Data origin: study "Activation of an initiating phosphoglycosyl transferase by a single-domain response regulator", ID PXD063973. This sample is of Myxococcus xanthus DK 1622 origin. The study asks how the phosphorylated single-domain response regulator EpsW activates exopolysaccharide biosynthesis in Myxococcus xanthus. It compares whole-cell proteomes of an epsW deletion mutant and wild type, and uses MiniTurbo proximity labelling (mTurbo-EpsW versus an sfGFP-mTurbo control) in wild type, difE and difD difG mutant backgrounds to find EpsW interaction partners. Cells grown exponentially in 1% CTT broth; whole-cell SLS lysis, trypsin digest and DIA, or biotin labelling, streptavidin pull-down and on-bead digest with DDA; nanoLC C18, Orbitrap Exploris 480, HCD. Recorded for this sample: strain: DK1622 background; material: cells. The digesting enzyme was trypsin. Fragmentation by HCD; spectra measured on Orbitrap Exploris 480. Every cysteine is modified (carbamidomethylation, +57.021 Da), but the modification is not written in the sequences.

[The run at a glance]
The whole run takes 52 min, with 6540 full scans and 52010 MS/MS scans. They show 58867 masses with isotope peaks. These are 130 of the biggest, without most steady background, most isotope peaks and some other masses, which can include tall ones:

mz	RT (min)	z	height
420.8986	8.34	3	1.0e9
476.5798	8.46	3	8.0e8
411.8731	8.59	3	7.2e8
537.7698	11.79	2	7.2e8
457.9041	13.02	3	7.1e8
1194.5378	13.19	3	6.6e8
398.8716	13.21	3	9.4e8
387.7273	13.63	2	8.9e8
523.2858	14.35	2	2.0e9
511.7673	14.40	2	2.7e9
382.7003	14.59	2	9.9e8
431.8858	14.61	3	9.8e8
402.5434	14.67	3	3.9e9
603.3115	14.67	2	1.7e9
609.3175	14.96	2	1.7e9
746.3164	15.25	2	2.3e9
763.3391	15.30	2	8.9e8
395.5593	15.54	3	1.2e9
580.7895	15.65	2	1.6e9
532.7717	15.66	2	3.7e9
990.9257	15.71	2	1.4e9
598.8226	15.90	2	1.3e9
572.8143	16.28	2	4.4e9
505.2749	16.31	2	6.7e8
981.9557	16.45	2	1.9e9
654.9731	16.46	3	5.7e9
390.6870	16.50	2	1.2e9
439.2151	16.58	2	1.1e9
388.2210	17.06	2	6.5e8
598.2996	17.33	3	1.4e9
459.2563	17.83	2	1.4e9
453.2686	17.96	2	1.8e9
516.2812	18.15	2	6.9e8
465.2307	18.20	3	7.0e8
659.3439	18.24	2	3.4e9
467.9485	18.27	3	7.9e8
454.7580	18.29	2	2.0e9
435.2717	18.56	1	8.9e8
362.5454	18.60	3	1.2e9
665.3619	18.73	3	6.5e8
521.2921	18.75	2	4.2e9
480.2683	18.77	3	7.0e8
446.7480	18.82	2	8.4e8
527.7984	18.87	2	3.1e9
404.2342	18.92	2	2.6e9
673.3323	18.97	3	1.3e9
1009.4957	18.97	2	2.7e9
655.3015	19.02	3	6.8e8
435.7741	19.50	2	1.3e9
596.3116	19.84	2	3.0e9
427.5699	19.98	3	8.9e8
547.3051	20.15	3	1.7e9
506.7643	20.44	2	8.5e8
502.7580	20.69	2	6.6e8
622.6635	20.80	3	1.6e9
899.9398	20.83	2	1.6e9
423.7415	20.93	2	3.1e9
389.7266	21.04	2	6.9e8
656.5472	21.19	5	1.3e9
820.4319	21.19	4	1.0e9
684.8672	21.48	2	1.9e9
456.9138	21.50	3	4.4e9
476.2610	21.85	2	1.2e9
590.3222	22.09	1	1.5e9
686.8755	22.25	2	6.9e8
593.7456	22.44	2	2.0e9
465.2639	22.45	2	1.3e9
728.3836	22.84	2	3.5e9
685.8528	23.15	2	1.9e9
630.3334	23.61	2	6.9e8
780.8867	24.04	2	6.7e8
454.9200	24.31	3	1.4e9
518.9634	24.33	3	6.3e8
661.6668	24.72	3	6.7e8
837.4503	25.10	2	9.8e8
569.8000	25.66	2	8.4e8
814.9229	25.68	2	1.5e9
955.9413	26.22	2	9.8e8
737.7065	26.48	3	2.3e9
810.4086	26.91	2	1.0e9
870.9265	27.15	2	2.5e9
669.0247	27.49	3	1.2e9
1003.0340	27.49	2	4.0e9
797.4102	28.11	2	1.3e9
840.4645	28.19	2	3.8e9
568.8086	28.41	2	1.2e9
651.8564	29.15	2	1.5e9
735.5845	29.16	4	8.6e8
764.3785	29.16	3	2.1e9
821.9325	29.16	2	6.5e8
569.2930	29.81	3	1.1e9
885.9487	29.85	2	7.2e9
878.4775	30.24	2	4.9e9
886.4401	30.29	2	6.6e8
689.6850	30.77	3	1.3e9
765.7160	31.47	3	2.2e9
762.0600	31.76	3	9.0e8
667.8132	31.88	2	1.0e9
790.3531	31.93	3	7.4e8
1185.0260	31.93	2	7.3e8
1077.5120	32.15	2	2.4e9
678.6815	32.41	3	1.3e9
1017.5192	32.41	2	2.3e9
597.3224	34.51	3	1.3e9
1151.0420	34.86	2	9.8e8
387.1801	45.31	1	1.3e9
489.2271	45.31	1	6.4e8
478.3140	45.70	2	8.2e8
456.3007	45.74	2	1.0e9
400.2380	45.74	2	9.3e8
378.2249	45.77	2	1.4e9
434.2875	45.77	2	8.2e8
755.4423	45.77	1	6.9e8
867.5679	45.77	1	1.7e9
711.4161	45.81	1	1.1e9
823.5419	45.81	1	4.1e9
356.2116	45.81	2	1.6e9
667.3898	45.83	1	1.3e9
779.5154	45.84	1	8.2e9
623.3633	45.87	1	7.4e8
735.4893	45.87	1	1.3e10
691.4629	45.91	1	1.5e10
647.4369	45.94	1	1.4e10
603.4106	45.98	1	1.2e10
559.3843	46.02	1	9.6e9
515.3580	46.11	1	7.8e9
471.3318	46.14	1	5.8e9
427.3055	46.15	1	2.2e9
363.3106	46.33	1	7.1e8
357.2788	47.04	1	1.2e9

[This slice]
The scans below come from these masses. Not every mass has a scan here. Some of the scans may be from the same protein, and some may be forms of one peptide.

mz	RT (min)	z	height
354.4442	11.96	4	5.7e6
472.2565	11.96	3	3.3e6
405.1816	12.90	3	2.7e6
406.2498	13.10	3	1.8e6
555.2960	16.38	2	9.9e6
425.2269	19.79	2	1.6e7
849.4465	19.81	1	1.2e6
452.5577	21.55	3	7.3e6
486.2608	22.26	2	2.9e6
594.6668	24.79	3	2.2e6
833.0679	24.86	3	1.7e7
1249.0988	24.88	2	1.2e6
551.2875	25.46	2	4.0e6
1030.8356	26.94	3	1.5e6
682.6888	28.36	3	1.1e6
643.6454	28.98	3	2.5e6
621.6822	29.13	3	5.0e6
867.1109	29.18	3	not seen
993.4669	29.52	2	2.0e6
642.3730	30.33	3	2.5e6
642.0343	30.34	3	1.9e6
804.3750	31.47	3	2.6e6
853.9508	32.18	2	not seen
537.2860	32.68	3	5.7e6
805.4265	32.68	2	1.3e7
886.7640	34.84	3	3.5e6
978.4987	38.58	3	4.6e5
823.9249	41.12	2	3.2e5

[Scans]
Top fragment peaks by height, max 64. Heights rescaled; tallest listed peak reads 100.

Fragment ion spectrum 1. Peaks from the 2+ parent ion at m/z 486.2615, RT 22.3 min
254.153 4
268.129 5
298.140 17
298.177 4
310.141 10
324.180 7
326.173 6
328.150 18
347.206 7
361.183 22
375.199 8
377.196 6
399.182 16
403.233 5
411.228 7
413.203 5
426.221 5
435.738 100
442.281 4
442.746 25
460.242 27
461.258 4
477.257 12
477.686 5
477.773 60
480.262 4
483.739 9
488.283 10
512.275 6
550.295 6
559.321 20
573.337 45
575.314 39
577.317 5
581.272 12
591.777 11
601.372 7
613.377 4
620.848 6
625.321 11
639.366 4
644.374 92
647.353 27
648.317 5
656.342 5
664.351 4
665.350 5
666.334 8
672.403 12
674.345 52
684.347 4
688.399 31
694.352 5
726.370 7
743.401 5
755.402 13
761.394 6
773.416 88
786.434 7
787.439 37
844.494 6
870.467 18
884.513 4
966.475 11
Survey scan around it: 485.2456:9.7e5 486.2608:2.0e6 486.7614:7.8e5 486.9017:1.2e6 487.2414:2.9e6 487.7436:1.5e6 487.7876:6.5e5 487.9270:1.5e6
What each peak is:
375.199,y3+
488.283,y4+
559.321,y5+
674.345,y6+
787.439,y7+
442.746,y8++
298.177,b3+
413.203,b4+
656.342,y6-H2O+
477.257,prec-H2O++
Proposed peptides:
- SPLDALAER - 0.99
From: HDIG domain protein (MXAN_4737, Q1D374)

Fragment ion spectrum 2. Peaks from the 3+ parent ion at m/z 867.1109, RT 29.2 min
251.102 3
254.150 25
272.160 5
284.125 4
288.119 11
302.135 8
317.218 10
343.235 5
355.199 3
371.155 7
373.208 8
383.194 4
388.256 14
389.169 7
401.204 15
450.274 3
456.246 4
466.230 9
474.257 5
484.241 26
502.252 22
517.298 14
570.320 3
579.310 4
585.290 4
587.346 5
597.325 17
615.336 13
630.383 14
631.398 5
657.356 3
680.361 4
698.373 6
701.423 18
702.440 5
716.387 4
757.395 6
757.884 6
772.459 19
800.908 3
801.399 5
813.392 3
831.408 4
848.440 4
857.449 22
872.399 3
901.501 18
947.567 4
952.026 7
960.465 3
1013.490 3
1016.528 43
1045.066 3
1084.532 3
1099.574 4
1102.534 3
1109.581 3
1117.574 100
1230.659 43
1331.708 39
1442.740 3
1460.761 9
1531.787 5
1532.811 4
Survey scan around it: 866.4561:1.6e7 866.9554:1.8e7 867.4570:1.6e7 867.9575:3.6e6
What each peak is:
343.235,y3+
630.383,y6+
947.567,y9+
952.026,y18++
1045.066,y20++
1109.581,y21++
251.102,b2+
Proposed peptides:
- SYEEGEPPRGNTYAVGLFSTVPVK picked at isotope +2 - 0.60
From: NAD glycohydrolase translocation F5/8 type C domain-containing protein (MXAN_2312, Q1D9Z1), if the peptide is right

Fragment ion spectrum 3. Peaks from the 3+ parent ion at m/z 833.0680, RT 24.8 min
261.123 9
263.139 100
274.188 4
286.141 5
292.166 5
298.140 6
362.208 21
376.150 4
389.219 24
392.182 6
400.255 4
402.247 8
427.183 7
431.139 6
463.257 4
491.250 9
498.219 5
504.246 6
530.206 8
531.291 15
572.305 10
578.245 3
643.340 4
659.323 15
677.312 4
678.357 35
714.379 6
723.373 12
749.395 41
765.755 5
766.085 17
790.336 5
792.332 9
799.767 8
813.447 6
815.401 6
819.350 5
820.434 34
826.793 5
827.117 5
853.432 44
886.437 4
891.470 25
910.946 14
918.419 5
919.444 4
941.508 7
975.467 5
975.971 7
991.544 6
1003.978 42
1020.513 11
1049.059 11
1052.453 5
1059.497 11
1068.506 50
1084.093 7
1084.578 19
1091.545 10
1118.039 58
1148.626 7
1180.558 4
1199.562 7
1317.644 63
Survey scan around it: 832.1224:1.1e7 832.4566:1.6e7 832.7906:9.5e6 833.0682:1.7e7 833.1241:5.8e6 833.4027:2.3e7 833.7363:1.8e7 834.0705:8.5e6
What each peak is:
274.188,y2+
402.247,y3+
531.291,y4+
678.357,y5+
749.395,y6+
820.434,y7+
891.470,y8+
1020.513,y9+
1091.545,y10+
1317.644,y12+
659.323,y12++
723.373,y13++
853.432,y15++
910.946,y16++
975.467,y17++
1003.978,y18++
1068.506,y19++
1118.039,y20++
1199.562,y21++
263.139,b2+
362.208,b3+
491.250,b4+
677.312,b6+
1052.453,b9+
1180.558,b10+
1059.497,y19-H2O++
463.257,a4+
261.123,internal-PY
286.141,internal-VEG
292.166,internal-YK
298.140,internal-PEA
376.150,internal-DPY
389.219,internal-PYK
392.182,internal-YVE
427.183,internal-PEAE
431.139,internal-EGED
498.219,internal-PEAEA
504.246,internal-DPYK
975.971,y17++ isotope
Proposed peptides:
- VYVEGEDPYKPEAEAAAFEQVR - 0.99
From: NAD glycohydrolase translocation F5/8 type C domain-containing protein (MXAN_2312, Q1D9Z1)
Probably mixed in: VTKADVVAALEGGEKNVVAAPAEQK, 3+, precursor 832.12. Ions: b4+ 400.255, y5+ 572.305, y6+ 643.340, y7+ 714.379, y8+ 813.447

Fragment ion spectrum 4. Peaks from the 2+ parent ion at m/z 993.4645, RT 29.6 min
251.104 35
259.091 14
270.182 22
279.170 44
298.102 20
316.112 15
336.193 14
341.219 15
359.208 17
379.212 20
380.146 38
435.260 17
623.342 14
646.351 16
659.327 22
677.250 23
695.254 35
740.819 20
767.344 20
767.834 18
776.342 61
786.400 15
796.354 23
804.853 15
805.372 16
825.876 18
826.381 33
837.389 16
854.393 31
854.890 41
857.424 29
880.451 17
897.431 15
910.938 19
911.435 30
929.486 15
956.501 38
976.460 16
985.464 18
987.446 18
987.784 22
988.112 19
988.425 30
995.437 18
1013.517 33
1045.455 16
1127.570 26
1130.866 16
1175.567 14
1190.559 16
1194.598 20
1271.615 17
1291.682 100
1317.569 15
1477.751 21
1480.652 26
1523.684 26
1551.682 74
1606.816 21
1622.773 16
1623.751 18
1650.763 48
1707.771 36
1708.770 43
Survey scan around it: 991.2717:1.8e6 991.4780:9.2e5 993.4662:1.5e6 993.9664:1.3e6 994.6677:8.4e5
What each peak is:
279.170,y2+
336.193,y3+
435.260,y4+
1291.682,y12+
646.351,y12++
1477.751,y14+
1606.816,y15+
251.104,b2+
380.146,b3+
695.254,b6+
1045.455,b9+
1317.569,b12+
1480.652,b13+
740.819,b13++
1551.682,b14+
776.342,b14++
1650.763,b15+
825.876,b15++
1707.771,b16+
854.393,b16++
910.938,b17++
677.250,b6-H2O+
767.344,b14-H2O++
767.834,b14-NH3++
1523.684,a14+
259.091,internal-EE
270.182,internal-VGL
298.102,internal-EEG-H2O
316.112,internal-EEG
341.219,internal-AVGL
826.381,b15++ isotope
854.890,b16++ isotope
911.435,b17++ isotope
1708.770,b16+ isotope
Proposed peptides:
- SYEEGEPPRGNTYAVGLF - 0.99
From: NAD glycohydrolase translocation F5/8 type C domain-containing protein (MXAN_2312, Q1D9Z1)

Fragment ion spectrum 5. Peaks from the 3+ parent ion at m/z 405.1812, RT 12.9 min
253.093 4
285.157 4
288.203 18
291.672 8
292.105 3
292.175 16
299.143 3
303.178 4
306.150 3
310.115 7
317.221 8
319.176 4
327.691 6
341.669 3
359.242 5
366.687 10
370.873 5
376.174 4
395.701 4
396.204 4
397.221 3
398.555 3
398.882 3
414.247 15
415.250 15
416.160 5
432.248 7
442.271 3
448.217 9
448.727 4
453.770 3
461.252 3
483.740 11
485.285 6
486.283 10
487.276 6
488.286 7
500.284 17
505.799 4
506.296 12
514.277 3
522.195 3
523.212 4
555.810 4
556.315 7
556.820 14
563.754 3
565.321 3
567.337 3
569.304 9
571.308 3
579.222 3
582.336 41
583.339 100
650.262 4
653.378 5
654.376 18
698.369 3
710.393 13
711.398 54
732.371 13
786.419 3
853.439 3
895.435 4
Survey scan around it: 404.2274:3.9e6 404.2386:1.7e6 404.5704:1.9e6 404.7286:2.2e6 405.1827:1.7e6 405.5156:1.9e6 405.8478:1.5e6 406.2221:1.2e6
What each peak is:
317.221,y3+
432.248,y4+
569.304,y5+
285.157,y5++
732.371,y6+
366.687,y6++
895.435,y7+
448.217,y7++
483.740,y8++
563.754,y9++
376.174,y9+++
Proposed peptides:
- SCAYYHDIGK - 0.90
From: HDIG domain protein (MXAN_4737, Q1D374)

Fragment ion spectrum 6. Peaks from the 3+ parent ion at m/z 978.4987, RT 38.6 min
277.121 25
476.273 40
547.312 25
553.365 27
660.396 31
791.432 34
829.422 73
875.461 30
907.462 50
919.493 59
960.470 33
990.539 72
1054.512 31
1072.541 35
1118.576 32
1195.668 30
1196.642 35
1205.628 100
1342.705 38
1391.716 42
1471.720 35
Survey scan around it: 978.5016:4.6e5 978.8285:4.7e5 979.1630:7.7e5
What each peak is:
476.273,y4+
547.312,y5+
660.396,y6+
791.432,y7+
919.493,y8+
990.539,y9+
1118.576,y10+
1205.628,y11+
1195.668,b12+
1342.705,b13+
829.422,b16++
277.121,internal-FE
Proposed peptides:
- IAGLLHLGDASFFEADASQAQMLASIEK - 0.90
From: NAD glycohydrolase translocation F5/8 type C domain-containing protein (MXAN_2312, Q1D9Z1)

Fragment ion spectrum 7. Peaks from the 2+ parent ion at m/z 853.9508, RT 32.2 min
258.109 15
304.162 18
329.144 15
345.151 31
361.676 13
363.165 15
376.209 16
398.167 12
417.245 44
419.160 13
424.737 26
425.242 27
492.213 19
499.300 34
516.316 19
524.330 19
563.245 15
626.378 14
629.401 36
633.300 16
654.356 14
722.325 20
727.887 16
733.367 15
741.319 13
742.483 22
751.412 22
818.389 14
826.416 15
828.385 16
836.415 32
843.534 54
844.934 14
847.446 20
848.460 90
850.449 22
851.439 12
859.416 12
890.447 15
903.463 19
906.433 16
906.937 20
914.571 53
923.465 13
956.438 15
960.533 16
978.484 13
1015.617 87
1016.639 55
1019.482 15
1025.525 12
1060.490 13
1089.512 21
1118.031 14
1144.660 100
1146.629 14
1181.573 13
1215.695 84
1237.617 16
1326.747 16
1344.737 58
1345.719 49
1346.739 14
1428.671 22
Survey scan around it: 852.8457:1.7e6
What each peak is:
304.162,y2+
417.245,y3+
516.316,y4+
629.401,y5+
742.483,y6+
843.534,y7+
914.571,y8+
1015.617,y9+
1144.660,y10+
1215.695,y11+
1344.737,y12+
363.165,b3+
492.213,b4+
563.245,b5+
499.300,y9-H2O++
1326.747,y12-H2O+
727.887,y13-H2O++
345.151,b3-H2O+
1060.490,b10-H2O+
844.934,prec-H2O++
258.109,internal-QE
329.144,internal-QEA
Proposed peptides:
- FSQEAETATLLVLER - 0.99
From: HDIG domain protein (MXAN_4737, Q1D374)

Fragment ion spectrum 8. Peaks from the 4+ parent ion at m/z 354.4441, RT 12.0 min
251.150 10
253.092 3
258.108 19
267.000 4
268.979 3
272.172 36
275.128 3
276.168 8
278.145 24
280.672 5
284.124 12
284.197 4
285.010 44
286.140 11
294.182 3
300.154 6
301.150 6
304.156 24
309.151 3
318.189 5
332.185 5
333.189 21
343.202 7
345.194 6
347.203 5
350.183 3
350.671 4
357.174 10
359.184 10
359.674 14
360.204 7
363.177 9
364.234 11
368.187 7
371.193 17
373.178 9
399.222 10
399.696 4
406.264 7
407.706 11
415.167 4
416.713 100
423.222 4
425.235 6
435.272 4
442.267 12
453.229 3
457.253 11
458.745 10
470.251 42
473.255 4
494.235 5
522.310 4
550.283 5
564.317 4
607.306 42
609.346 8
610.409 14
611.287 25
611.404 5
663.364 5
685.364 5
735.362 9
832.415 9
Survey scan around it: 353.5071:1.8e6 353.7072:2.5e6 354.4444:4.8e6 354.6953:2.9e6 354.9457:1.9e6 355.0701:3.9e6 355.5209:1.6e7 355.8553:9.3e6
What each peak is:
276.168,y2+
333.189,y3+
470.251,y4+
607.306,y5+
304.156,y5++
735.362,y6+
368.187,y6++
832.415,y7+
416.713,y7++
278.145,y7+++
284.197,b3+
399.222,b4+
473.255,b9++
453.229,y4-NH3+
359.184,y6-H2O++
359.674,y6-NH3++
407.706,y7-H2O++
350.183,prec-NH3++++
258.108,internal-ADA
275.128,internal-HH
286.140,internal-VAD
300.154,internal-DAI
357.174,internal-VADA
363.177,internal-PQH
371.193,internal-ADAI
Proposed peptides:
- LVADAIPQHHGTR - 0.99
From: HDIG domain protein (MXAN_4737, Q1D374)

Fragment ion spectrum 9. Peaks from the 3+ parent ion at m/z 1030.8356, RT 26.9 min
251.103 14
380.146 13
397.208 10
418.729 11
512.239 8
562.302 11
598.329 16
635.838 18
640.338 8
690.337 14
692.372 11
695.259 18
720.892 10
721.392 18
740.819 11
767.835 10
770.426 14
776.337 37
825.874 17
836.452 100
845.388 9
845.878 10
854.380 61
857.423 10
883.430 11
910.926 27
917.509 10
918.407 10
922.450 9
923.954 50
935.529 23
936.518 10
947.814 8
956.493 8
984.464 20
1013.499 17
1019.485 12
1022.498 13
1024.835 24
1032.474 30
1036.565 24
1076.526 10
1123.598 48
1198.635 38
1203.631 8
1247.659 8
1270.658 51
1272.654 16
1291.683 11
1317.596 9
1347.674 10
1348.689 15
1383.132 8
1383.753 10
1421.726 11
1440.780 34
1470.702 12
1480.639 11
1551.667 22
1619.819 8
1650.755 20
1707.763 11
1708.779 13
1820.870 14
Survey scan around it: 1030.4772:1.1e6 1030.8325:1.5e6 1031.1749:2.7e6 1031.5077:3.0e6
Compared with scan 4, this peptide measures about 1104.57 Da heavier. Recurring here: scan 4's b13++, b14+, b14++, b15+, b15++, b16+, b16++ and b17++. Moved by the same mass, divided by the ion's charge: scan 4's y2+ to 1383.753 (y12+ here), y3+ to 1440.780 (y13+ here), y12++ to 1198.635 (y22++ here).
What each peak is:
397.208,y3+
512.239,y4+
640.338,y5+
836.452,y7+
418.729,y7++
935.529,y8+
1036.565,y9+
1123.598,y10+
562.302,y10++
1270.658,y11+
635.838,y11++
1383.753,y12+
692.372,y12++
1440.780,y13+
720.892,y13++
770.426,y14++
1198.635,y22++
1291.683,y24++
251.103,b2+
380.146,b3+
695.259,b6+
1317.596,b12+
1480.639,b13+
740.819,b13++
1551.667,b14+
776.337,b14++
1650.755,b15+
825.874,b15++
1707.763,b16+
854.380,b16++
1820.870,b17+
910.926,b17++
984.464,b18++
1347.674,b25++
721.392,y6-H2O+
917.509,y8-H2O+
767.835,b14-NH3++
845.388,b16-H2O++
845.878,b16-NH3++
1024.835,prec-H2O+++
1708.779,b16+ isotope
Proposed peptides:
- SYEEGEPPRGNTYAVGLFSTVPVKDSYK - 0.99
From: NAD glycohydrolase translocation F5/8 type C domain-containing protein (MXAN_2312, Q1D9Z1)

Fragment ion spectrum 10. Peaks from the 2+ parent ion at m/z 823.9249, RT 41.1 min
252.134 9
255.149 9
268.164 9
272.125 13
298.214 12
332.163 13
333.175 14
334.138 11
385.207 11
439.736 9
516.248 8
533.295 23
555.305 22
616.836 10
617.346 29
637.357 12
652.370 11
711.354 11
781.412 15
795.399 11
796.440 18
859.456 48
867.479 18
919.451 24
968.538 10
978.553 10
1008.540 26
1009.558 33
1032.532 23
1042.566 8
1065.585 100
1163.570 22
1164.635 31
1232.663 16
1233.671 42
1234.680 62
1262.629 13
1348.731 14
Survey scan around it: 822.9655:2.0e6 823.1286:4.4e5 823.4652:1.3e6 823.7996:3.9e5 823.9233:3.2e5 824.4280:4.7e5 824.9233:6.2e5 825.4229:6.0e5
What each peak is:
919.451,y9+
1032.532,y10+
1163.570,y11+
1262.629,y12+
272.125,b3+
385.207,b4+
781.412,b8-H2O+
Proposed peptides:
- EAALVMIADAVEASTR - 0.90
From: HDIG domain protein (MXAN_4737, Q1D374)
Probably mixed in: LNPDIVLDGAPVVVPTALQPWPR, 3+, precursor 823.13. Ions: y4+ 555.305, b6+ 652.370, y6+ 796.440, y7+ 867.479, b10+ 1008.540, y9+ 1065.585

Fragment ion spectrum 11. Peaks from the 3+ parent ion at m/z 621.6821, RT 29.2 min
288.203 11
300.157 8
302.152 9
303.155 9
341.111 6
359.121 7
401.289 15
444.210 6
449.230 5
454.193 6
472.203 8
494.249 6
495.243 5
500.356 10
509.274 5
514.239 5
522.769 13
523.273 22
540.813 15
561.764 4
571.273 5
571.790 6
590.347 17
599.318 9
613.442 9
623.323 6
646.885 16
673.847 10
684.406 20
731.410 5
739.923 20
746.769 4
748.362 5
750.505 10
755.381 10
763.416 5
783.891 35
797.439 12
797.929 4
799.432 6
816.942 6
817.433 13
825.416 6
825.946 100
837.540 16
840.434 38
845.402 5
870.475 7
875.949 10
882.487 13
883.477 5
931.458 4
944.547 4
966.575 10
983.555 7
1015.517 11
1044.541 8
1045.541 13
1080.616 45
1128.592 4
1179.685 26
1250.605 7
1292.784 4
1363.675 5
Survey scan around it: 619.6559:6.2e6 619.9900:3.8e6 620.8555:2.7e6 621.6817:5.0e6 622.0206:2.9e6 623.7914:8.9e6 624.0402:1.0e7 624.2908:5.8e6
What each peak is:
288.203,y2+
401.289,y3+
500.356,y4+
613.442,y5+
750.505,y6+
837.540,y7+
966.575,y8+
1080.616,y9+
540.813,y9++
1179.685,y10+
590.347,y10++
1292.784,y11+
646.885,y11++
739.923,y13++
797.439,y14++
825.946,y15++
882.487,y16++
571.273,b6+
1250.605,b12+
1363.675,b13+
731.410,y13-NH3++
816.942,y15-H2O++
817.433,y15-NH3++
300.157,internal-GEL
359.121,internal-GDGE
Proposed peptides:
- VIGDGELVNESHLVILR - 0.99
From: HDIG domain protein (MXAN_4737, Q1D374)

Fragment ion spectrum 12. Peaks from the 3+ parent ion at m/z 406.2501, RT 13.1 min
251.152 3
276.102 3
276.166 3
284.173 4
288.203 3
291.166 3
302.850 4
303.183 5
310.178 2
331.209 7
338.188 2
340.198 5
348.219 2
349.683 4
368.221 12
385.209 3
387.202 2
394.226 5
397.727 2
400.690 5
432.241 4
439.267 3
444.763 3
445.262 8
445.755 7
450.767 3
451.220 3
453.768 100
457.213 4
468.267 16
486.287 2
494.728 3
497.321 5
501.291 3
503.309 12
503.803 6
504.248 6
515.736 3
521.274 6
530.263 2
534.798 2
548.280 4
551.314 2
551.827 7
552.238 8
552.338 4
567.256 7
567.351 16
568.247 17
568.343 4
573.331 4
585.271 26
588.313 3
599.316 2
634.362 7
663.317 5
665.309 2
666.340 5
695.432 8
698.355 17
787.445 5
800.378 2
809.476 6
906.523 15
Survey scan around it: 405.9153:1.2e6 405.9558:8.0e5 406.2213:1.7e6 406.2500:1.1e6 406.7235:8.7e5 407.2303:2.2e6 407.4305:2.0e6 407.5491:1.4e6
What each peak is:
331.209,y3+
468.267,y4+
284.173,y5++
695.432,y6+
348.219,y6++
809.476,y7+
906.523,y8+
453.768,y8++
302.850,y8+++
551.827,y10++
368.221,y10+++
340.198,internal-PNK
439.267,internal-VPNK
303.183,y8+++ isotope
Proposed peptides:
- LPVPNKVHGVR picked at isotope +1 - 0.99
From: NAD glycohydrolase translocation F5/8 type C domain-containing protein (MXAN_2312, Q1D9Z1)

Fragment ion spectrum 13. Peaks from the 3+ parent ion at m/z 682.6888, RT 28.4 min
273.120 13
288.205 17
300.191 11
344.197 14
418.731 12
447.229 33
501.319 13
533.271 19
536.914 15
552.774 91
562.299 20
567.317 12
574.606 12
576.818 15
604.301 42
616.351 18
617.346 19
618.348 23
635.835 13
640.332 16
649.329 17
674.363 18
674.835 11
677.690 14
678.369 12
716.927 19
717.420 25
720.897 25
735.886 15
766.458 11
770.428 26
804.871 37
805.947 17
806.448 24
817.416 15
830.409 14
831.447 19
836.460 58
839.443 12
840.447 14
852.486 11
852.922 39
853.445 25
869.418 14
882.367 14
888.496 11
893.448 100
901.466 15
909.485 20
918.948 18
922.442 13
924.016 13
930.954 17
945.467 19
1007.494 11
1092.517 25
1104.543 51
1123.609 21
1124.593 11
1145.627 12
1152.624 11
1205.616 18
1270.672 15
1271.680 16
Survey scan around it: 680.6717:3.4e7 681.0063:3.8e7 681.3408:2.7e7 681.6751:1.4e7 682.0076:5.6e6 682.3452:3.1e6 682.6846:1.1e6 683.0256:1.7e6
Compared with scan 9, this peptide measures about 1044.44 Da lighter. The peaks in common include that scan's y5+, y7+, y7++, y10+, y11+, y11++, y13++ and y14++.
What each peak is:
640.332,y5+
836.460,y7+
418.731,y7++
1123.609,y10+
1270.672,y11+
635.835,y11++
720.897,y13++
770.428,y14++
805.947,y15++
273.120,b3+
806.448,y15++ isotope
1271.680,y11+ isotope
Proposed peptides:
- GNTYAVGLFSTVPVKDSYK - 0.90
From: NAD glycohydrolase translocation F5/8 type C domain-containing protein (MXAN_2312, Q1D9Z1)
Probably mixed in: FIPNPFSTASGAR, 2+, precursor 682.85. Ions: y6+ 562.299, y7+ 649.329, y9+ 893.448, y10+ 1007.494, y11+ 1104.543

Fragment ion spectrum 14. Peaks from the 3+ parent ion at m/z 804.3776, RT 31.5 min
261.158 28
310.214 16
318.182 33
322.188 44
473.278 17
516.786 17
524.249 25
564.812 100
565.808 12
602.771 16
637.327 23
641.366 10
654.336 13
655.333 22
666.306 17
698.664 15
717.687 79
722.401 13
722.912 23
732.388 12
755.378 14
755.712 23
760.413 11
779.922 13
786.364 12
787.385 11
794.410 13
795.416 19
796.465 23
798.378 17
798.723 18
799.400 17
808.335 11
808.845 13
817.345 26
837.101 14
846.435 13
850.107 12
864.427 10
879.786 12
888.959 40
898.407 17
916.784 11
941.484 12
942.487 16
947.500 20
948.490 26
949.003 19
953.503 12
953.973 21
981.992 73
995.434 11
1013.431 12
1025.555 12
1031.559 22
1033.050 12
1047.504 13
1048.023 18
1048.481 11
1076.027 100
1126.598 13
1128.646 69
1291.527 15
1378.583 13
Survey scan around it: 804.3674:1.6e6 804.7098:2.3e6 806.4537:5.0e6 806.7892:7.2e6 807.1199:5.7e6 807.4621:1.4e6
What each peak is:
322.188,y2+
524.249,y4+
637.327,y5+
898.407,y7+
1013.431,y8+
1291.527,y10+
1378.583,y11+
817.345,y14++
995.434,y8-H2O+
808.335,y14-H2O++
808.845,y14-NH3++
310.214,b3-H2O+
760.413,b7-H2O+
798.378,prec-H2O+++
Proposed peptides:
- LTLVSTYPGTSYDDTCLSDFR - 0.90
From: NAD glycohydrolase translocation F5/8 type C domain-containing protein (MXAN_2312, Q1D9Z1)

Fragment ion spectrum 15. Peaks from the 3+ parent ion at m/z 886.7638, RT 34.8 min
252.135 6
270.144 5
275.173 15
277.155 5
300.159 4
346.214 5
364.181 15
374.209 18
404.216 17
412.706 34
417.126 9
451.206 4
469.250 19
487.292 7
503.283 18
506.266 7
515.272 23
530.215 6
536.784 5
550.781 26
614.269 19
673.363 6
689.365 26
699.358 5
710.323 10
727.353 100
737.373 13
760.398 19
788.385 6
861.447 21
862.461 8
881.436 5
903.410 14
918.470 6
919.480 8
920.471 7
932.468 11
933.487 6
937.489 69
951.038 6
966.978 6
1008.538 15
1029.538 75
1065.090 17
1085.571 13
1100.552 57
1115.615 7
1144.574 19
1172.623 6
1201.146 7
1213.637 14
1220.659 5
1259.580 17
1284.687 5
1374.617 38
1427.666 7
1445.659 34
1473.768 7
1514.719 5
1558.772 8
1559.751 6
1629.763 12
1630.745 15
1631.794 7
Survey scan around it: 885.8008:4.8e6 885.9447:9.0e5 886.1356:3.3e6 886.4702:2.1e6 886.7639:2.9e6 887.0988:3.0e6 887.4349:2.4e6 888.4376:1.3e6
What each peak is:
275.173,y3+
404.216,y4+
503.283,y5+
689.365,y6+
760.398,y7+
861.447,y8+
1029.538,y10+
515.272,y10++
1144.574,y11+
1259.580,y12+
1374.617,y13+
1445.659,y14+
451.206,b4+
614.269,b5+
727.353,b6+
364.181,b6++
412.706,b7++
937.489,b8+
469.250,b8++
1100.552,b9+
550.781,b9++
1213.637,b10+
1284.687,b11+
1514.719,b13+
1629.763,b14+
506.266,y10-H2O++
710.323,b6-NH3+
919.480,b8-H2O+
920.471,b8-NH3+
699.358,a6+
252.135,internal-PAT-H2O
270.144,internal-PAT
277.155,internal-YL
374.209,internal-YLP
417.126,internal-ADDD
487.292,internal-YLPL
Proposed peptides:
- HAQNYLPLYIADDDPATAWVEGAK - 0.99
From: NAD glycohydrolase translocation F5/8 type C domain-containing protein (MXAN_2312, Q1D9Z1)

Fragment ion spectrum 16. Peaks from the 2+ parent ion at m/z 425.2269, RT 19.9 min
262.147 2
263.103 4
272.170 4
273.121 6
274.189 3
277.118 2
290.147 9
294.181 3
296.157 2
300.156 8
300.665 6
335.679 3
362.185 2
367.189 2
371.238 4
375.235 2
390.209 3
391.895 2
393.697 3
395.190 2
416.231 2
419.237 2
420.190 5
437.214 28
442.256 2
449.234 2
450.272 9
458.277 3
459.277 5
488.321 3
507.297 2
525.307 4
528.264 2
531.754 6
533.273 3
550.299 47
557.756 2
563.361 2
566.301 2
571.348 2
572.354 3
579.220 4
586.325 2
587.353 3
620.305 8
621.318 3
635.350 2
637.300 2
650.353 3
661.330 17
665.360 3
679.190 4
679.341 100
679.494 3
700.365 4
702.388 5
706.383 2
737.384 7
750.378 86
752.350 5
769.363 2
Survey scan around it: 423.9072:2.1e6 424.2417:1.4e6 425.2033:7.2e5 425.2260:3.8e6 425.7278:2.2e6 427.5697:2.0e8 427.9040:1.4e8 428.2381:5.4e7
What each peak is:
290.147,y2+
437.214,y3+
550.299,y4+
679.341,y5+
750.378,y6+
300.156,b3+
273.121,y2-NH3+
420.190,y3-NH3+
533.273,y4-NH3+
661.330,y5-H2O+
263.103,internal-FD
Proposed peptides:
- VAELFDR - 0.99
From: NAD glycohydrolase translocation F5/8 type C domain-containing protein (MXAN_2312, Q1D9Z1)

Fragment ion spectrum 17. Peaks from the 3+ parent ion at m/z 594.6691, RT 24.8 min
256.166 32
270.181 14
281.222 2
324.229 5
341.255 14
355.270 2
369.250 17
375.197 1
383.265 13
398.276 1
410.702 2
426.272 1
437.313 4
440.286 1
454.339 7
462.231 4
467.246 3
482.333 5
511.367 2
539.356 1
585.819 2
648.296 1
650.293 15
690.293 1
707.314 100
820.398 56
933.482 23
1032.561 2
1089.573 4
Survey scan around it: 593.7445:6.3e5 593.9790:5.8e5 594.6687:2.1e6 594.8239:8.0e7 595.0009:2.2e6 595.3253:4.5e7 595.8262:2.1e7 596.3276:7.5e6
What each peak is:
648.296,y6+
1089.573,y10+
Proposed peptides:
- LVRPNLTINIAESDAR - 0.60
From: HDIG domain protein (MXAN_4737, Q1D374), if the peptide is right
Probably mixed in: VGVLLGGMSAER, 2+, precursor 594.82. Ions: b3+ 256.166, b4+ 369.250, y3+ 375.197, y4+ 462.231, b5+ 482.333, b6+ 539.356, y6+ 650.293, y7+ 707.314, y8+ 820.398, y9+ 933.482

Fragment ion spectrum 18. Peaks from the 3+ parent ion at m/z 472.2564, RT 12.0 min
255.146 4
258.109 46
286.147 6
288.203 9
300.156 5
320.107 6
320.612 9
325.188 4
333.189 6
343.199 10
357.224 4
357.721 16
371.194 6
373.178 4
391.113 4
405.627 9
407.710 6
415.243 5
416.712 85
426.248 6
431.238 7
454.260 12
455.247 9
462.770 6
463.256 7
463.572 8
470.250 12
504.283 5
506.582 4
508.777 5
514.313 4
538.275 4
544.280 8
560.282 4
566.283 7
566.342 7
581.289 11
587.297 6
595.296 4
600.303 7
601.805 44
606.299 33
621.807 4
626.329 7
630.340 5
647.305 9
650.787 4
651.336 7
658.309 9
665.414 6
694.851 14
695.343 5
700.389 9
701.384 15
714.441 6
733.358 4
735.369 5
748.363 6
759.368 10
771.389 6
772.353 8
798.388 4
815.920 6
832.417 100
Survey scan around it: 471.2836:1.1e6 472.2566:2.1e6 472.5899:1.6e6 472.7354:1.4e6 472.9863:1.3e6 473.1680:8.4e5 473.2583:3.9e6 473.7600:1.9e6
Same neutral mass as scan 8, at another charge and at about the same time. The peaks in common include that scan's y3+, y4+, y6+, y7+ and y7++.
What each peak is:
333.189,y3+
470.250,y4+
735.369,y6+
832.417,y7+
416.712,y7++
508.777,y9++
566.283,y10++
601.805,y11++
651.336,y12++
407.710,y7-H2O++
258.109,internal-ADA
300.156,internal-DAI
371.194,internal-ADAI
658.309,internal-PQHHGT
Proposed peptides:
- LVADAIPQHHGTR - 0.99
From: HDIG domain protein (MXAN_4737, Q1D374)
Probably mixed in: GGVRPVVTSEANAR, 3+, precursor 471.59. Ions: y4+ 431.238, y5+ 560.282, b6+ 566.342, b7+ 665.414, y7+ 748.363

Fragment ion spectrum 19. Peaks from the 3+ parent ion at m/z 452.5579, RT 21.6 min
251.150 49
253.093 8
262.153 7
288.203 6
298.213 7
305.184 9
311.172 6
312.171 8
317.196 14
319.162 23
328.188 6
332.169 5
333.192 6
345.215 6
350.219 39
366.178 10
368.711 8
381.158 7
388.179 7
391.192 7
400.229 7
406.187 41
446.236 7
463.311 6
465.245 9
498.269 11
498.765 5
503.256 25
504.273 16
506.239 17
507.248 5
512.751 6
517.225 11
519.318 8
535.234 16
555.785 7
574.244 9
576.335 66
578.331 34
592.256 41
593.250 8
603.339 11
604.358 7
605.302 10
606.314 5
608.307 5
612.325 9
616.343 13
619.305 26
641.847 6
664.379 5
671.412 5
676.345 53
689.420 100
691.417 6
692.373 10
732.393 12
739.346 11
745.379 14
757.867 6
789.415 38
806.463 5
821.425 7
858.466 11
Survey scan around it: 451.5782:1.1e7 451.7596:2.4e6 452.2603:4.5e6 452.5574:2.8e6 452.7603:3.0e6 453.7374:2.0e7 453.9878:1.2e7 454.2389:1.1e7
What each peak is:
319.162,y3+
406.187,y4+
535.234,y5+
592.256,y6+
251.150,b2+
350.219,b3+
463.311,b4+
578.331,b5+
821.425,b7+
388.179,y4-H2O+
517.225,y5-H2O+
574.244,y6-H2O+
381.158,y7-NH3++
328.188,internal-VID
465.245,internal-HVID
Proposed peptides:
- IHVIDWGESN[Deamidated]GK - 0.95
From: NAD glycohydrolase translocation F5/8 type C domain-containing protein (MXAN_2312, Q1D9Z1)

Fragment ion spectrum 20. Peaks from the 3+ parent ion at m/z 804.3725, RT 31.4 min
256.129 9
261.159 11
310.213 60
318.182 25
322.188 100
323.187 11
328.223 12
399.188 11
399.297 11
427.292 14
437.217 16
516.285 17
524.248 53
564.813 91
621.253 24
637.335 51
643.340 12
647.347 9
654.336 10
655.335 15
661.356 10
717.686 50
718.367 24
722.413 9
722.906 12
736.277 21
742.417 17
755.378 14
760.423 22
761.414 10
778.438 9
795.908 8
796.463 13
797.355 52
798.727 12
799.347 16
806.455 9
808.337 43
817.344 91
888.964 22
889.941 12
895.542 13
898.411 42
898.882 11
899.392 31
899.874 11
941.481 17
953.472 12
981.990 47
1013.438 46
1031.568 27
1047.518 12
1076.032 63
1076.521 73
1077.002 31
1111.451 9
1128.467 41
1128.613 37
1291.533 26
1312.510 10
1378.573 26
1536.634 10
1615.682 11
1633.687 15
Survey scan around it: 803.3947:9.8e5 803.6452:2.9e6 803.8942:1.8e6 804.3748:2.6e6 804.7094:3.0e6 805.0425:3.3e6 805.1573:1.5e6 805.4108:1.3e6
The same precursor as scan 14 and at about the same time. The peaks in common include scan 14's y2+, y4+, y5+, y7+, y8+, y10+, y11+ and y14++.
What each peak is:
322.188,y2+
437.217,y3+
524.248,y4+
637.335,y5+
797.355,y6+
399.188,y6++
898.411,y7+
1013.438,y8+
1128.467,y9+
1291.533,y10+
1378.573,y11+
1536.634,y13+
1633.687,y14+
817.344,y14++
898.882,y15++
328.223,b3+
427.292,b4+
778.438,b7+
1111.451,y9-NH3+
1615.682,y14-H2O+
808.337,y14-H2O++
310.213,b3-H2O+
760.423,b7-H2O+
399.297,a4+
256.129,internal-PGT
621.253,internal-PGTSYD
Proposed peptides:
- LTLVSTYPGTSYDDTCLSDFR - 0.99
From: NAD glycohydrolase translocation F5/8 type C domain-containing protein (MXAN_2312, Q1D9Z1)
Probably mixed in: KLPAMVGVVAGTCQGCNMNVPPQLYNQLR, 4+, precursor 804.66. Ions: y6+ 806.455, b9+ 895.542, y8+ 1031.568, y9+ 1128.613

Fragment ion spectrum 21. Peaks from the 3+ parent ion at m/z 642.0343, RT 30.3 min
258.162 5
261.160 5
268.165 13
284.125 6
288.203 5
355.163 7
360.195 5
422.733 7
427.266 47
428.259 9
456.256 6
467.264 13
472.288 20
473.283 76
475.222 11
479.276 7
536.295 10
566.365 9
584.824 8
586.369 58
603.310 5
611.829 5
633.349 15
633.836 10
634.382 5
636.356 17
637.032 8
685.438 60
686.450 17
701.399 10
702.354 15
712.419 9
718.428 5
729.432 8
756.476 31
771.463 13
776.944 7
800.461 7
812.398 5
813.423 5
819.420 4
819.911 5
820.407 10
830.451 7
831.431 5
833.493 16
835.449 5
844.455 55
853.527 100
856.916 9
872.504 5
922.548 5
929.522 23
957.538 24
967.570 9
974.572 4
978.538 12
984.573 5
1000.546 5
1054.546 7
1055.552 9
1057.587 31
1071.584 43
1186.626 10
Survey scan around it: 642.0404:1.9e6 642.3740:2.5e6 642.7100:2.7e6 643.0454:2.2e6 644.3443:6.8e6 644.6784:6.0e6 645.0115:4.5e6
What each peak is:
288.203,y2+
473.283,y4+
586.369,y5+
685.438,y6+
756.476,y7+
853.527,y8+
427.266,y8++
967.570,y9+
566.365,b6+
729.432,b7+
844.455,b8+
422.733,b8++
957.538,b9+
479.276,b9++
1071.584,b10+
536.295,b10++
584.824,b11++
456.256,y4-NH3+
611.829,b12-NH3++
268.165,internal-PAV
360.195,internal-PVY
475.222,internal-PVYD
Proposed peptides:
- AAVKPVYDLNPAVLGQLR - 0.90
From: HDIG domain protein (MXAN_4737, Q1D374)

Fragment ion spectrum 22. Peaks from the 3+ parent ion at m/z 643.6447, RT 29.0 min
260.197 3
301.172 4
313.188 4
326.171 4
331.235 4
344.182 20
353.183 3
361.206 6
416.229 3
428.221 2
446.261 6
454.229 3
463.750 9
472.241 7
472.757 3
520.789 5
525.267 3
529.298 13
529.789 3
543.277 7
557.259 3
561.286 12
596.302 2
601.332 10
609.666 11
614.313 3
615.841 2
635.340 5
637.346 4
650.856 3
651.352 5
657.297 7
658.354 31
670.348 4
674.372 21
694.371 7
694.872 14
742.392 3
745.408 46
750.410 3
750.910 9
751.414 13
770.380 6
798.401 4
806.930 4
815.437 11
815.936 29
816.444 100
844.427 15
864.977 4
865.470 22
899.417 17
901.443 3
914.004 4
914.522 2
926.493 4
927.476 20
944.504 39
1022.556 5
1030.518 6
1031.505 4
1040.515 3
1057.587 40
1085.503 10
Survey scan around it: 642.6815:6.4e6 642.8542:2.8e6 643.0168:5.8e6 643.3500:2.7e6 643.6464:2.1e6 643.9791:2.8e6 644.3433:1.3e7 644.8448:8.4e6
What each peak is:
601.332,y5+
301.172,y5++
658.354,y6+
844.427,y7+
1030.518,y8+
657.297,b7+
770.380,b8+
899.417,b9+
1085.503,b10+
Proposed peptides:
- GRGEGEAIEWWGPELSR - 0.90
From: NAD glycohydrolase translocation F5/8 type C domain-containing protein (MXAN_2312, Q1D9Z1)
Probably mixed in: TELQAALDDALK, 2+, precursor 644.34. Ions: y2+ 260.197, y3+ 331.235, b3+ 344.182, y4+ 446.261, b4+ 472.241, b5+ 543.277, y5+ 561.286, b6+ 614.313, y6+ 674.372, y7+ 745.408, y8+ 816.444, y9+ 944.504, y10+ 1057.587

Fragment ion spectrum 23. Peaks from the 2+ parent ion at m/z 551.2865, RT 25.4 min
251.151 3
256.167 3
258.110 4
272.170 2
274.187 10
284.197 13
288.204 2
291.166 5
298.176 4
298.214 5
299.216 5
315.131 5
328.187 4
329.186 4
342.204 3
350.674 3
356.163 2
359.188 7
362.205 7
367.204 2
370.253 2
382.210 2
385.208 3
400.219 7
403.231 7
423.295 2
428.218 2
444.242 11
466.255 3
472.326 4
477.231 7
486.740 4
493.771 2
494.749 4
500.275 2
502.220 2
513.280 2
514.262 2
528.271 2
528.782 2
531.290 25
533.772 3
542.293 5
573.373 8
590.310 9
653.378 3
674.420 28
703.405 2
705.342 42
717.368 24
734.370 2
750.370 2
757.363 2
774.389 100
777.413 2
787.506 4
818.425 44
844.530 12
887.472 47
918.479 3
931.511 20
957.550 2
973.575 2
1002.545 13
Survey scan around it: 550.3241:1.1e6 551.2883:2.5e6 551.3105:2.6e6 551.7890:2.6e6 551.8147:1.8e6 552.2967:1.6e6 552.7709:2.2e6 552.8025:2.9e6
What each peak is:
274.187,y2+
403.231,y3+
531.290,y4+
717.368,y5+
359.188,y5++
774.389,y6+
887.472,y7+
444.242,y7++
493.771,y8++
328.187,b3+
385.208,b4+
513.280,y4-H2O+
514.262,y4-NH3+
350.674,y5-NH3++
757.363,y6-NH3+
258.110,internal-QE
Proposed peptides:
- DVLGWQEVR - 0.99
From: NAD glycohydrolase translocation F5/8 type C domain-containing protein (MXAN_2312, Q1D9Z1)
Probably mixed in: VAILDIDASGK, 2+, precursor 551.31. Ions: b3+ 284.197, y3+ 291.166, y4+ 362.205, y5+ 477.231, y7+ 705.342, y8+ 818.425, y9+ 931.511, y10+ 1002.545

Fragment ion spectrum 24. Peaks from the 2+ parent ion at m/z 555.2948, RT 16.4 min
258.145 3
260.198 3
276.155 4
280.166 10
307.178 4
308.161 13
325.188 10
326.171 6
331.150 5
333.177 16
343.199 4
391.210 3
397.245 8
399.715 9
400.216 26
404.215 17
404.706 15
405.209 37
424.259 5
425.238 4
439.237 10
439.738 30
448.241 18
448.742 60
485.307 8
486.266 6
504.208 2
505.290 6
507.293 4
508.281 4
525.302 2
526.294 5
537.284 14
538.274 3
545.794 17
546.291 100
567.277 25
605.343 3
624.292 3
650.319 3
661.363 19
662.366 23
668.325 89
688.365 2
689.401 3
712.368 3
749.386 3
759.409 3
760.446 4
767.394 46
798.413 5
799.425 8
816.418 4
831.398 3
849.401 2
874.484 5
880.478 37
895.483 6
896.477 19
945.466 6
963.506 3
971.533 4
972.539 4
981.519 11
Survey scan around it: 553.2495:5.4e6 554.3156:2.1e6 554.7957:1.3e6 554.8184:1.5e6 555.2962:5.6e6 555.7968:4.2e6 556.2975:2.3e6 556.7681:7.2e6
What each peak is:
276.155,y2+
333.177,y3+
404.215,y4+
567.277,y5+
668.325,y6+
767.394,y7+
880.478,y8+
981.519,y9+
343.199,b3+
258.145,y2-H2O+
650.319,y6-H2O+
749.386,y7-H2O+
963.506,y9-H2O+
325.188,b3-H2O+
326.171,b3-NH3+
424.259,b4-H2O+
425.238,b4-NH3+
525.302,b5-H2O+
688.365,b6-H2O+
759.409,b7-H2O+
816.418,b8-H2O+
945.466,b9-H2O+
546.291,prec-H2O++
Proposed peptides:
- QTLVTYAGEK - 0.99
From: NAD glycohydrolase translocation F5/8 type C domain-containing protein (MXAN_2312, Q1D9Z1)
Probably mixed in: HPNAGFPGALK, 2+, precursor 554.80. Ions: y2+ 260.198, y5+ 485.307, b6+ 624.292, y7+ 689.401, b9+ 849.401, y9+ 874.484, y10+ 971.533

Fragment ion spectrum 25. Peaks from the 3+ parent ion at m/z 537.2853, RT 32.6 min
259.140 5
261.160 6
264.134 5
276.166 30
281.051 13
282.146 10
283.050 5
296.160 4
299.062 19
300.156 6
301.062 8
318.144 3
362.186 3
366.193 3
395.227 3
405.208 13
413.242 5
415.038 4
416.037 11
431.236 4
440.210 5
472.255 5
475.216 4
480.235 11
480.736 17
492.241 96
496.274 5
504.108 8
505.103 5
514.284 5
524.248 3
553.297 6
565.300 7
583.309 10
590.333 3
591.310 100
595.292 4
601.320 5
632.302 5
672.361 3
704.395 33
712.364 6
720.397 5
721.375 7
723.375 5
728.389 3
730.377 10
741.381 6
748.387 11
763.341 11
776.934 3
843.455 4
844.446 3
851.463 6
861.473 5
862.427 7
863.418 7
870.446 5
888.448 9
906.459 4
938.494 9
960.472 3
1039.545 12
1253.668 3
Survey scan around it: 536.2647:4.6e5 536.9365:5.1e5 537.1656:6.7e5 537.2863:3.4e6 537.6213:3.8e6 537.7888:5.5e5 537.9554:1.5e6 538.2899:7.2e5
What each peak is:
276.166,y2+
405.208,y3+
492.241,y4+
591.310,y5+
296.160,y5++
704.395,y6+
851.463,y7+
938.494,y8+
1039.545,y9+
1253.668,y11+
672.361,b7+
906.459,b9+
259.140,y2-NH3+
475.216,y4-NH3+
440.210,b5-H2O+
553.297,b6-H2O+
741.381,b8-H2O+
888.448,b9-H2O+
261.160,internal-FL
282.146,internal-PTT-H2O
300.156,internal-PTT
413.242,internal-PTTI
514.284,internal-PTTIT
601.320,internal-PTTITS
Proposed peptides:
- ASPTTITSFLVSETR - 0.99
From: NAD glycohydrolase translocation F5/8 type C domain-containing protein (MXAN_2312, Q1D9Z1)

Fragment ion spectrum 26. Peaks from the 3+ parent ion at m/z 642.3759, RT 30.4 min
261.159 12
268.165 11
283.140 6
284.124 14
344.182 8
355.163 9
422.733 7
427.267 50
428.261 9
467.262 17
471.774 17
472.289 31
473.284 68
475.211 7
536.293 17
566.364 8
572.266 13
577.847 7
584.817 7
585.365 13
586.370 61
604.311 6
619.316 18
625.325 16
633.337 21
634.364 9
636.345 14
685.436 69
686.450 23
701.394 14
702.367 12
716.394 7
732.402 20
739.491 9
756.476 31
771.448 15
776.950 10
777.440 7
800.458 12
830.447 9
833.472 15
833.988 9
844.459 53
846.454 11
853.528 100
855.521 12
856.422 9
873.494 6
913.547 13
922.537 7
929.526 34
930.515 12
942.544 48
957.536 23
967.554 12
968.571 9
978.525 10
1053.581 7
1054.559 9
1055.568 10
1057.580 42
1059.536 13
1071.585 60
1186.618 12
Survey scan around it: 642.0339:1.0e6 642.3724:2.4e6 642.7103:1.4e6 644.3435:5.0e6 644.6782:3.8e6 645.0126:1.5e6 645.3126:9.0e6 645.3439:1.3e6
What each peak is:
473.284,y4+
586.370,y5+
685.436,y6+
756.476,y7+
853.528,y8+
427.267,y8++
967.554,y9+
566.364,b6+
844.459,b8+
422.733,b8++
957.536,b9+
1071.585,b10+
536.293,b10++
584.817,b11++
833.472,y15-NH3++
1053.581,b10-H2O+
1054.559,b10-NH3+
268.165,internal-PAV
283.140,internal-NPA
1055.568,b10-NH3+ isotope
Proposed peptides:
- AAVKPVYDLNPAVLGQLR picked at isotope +1 - 0.90
From: HDIG domain protein (MXAN_4737, Q1D374)

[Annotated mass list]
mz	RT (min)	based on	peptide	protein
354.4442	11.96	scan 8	LVADAIPQHHGTR	HDIG domain protein (Q1D374)
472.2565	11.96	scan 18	LVADAIPQHHGTR	HDIG domain protein (Q1D374)
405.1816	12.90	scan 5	SCAYYHDIGK	HDIG domain protein (Q1D374)
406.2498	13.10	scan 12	LPVPNKVHGVR picked at isotope +1	NAD glycohydrolase translocation F5/8 type C domain-containing protein (Q1D9Z1)
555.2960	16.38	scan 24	QTLVTYAGEK	NAD glycohydrolase translocation F5/8 type C domain-containing protein (Q1D9Z1)
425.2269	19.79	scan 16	VAELFDR	NAD glycohydrolase translocation F5/8 type C domain-containing protein (Q1D9Z1)
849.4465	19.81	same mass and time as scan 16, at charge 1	VAELFDR	NAD glycohydrolase translocation F5/8 type C domain-containing protein (Q1D9Z1)
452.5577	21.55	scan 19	IHVIDWGESN[Deamidated]GK	NAD glycohydrolase translocation F5/8 type C domain-containing protein (Q1D9Z1)
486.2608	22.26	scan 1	SPLDALAER	HDIG domain protein (Q1D374)
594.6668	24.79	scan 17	LVRPNLTINIAESDAR (uncertain)	HDIG domain protein (Q1D374), if the peptide is right
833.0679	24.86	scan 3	VYVEGEDPYKPEAEAAAFEQVR	NAD glycohydrolase translocation F5/8 type C domain-containing protein (Q1D9Z1)
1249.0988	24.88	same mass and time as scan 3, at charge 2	VYVEGEDPYKPEAEAAAFEQVR	NAD glycohydrolase translocation F5/8 type C domain-containing protein (Q1D9Z1)
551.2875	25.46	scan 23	DVLGWQEVR	NAD glycohydrolase translocation F5/8 type C domain-containing protein (Q1D9Z1)
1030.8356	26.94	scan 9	SYEEGEPPRGNTYAVGLFSTVPVKDSYK	NAD glycohydrolase translocation F5/8 type C domain-containing protein (Q1D9Z1)
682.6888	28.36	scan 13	GNTYAVGLFSTVPVKDSYK	NAD glycohydrolase translocation F5/8 type C domain-containing protein (Q1D9Z1)
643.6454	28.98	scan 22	GRGEGEAIEWWGPELSR	NAD glycohydrolase translocation F5/8 type C domain-containing protein (Q1D9Z1)
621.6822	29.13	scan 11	VIGDGELVNESHLVILR	HDIG domain protein (Q1D374)
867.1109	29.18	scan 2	SYEEGEPPRGNTYAVGLFSTVPVK picked at isotope +2 (uncertain)	NAD glycohydrolase translocation F5/8 type C domain-containing protein (Q1D9Z1), if the peptide is right
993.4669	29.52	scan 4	SYEEGEPPRGNTYAVGLF	NAD glycohydrolase translocation F5/8 type C domain-containing protein (Q1D9Z1)
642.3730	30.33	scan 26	AAVKPVYDLNPAVLGQLR picked at isotope +1	HDIG domain protein (Q1D374)
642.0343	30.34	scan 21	AAVKPVYDLNPAVLGQLR	HDIG domain protein (Q1D374)
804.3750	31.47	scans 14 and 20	LTLVSTYPGTSYDDTCLSDFR	NAD glycohydrolase translocation F5/8 type C domain-containing protein (Q1D9Z1)
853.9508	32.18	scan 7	FSQEAETATLLVLER	HDIG domain protein (Q1D374)
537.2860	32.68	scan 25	ASPTTITSFLVSETR	NAD glycohydrolase translocation F5/8 type C domain-containing protein (Q1D9Z1)
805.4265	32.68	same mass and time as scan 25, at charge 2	ASPTTITSFLVSETR	NAD glycohydrolase translocation F5/8 type C domain-containing protein (Q1D9Z1)
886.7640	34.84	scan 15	HAQNYLPLYIADDDPATAWVEGAK	NAD glycohydrolase translocation F5/8 type C domain-containing protein (Q1D9Z1)
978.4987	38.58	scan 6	IAGLLHLGDASFFEADASQAQMLASIEK	NAD glycohydrolase translocation F5/8 type C domain-containing protein (Q1D9Z1)
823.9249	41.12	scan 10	EAALVMIADAVEASTR	HDIG domain protein (Q1D374)

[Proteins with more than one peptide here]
- Scans 1, 5, 7, 8, 10, 11, 18, 21 and 26: 7 peptides of HDIG domain protein (MXAN_4737, Q1D374). These scans cover residues 16-24, 105-122, 205-219, 340-356, 622-631, 679-691 and 729-744 of its 837 residues. Scan 17 may belong here too.
- Scans 3, 4, 6, 9, 12, 13, 14, 15, 16, 19, 20, 22, 23, 24 and 25: 14 peptides of NAD glycohydrolase translocation F5/8 type C domain-containing protein (MXAN_2312, Q1D9Z1). These scans cover residues 44-84, 137-199, 235-262, 271-277, 323-350, 439-448 and 470-496 of its 508 residues. Scan 2 may belong here too.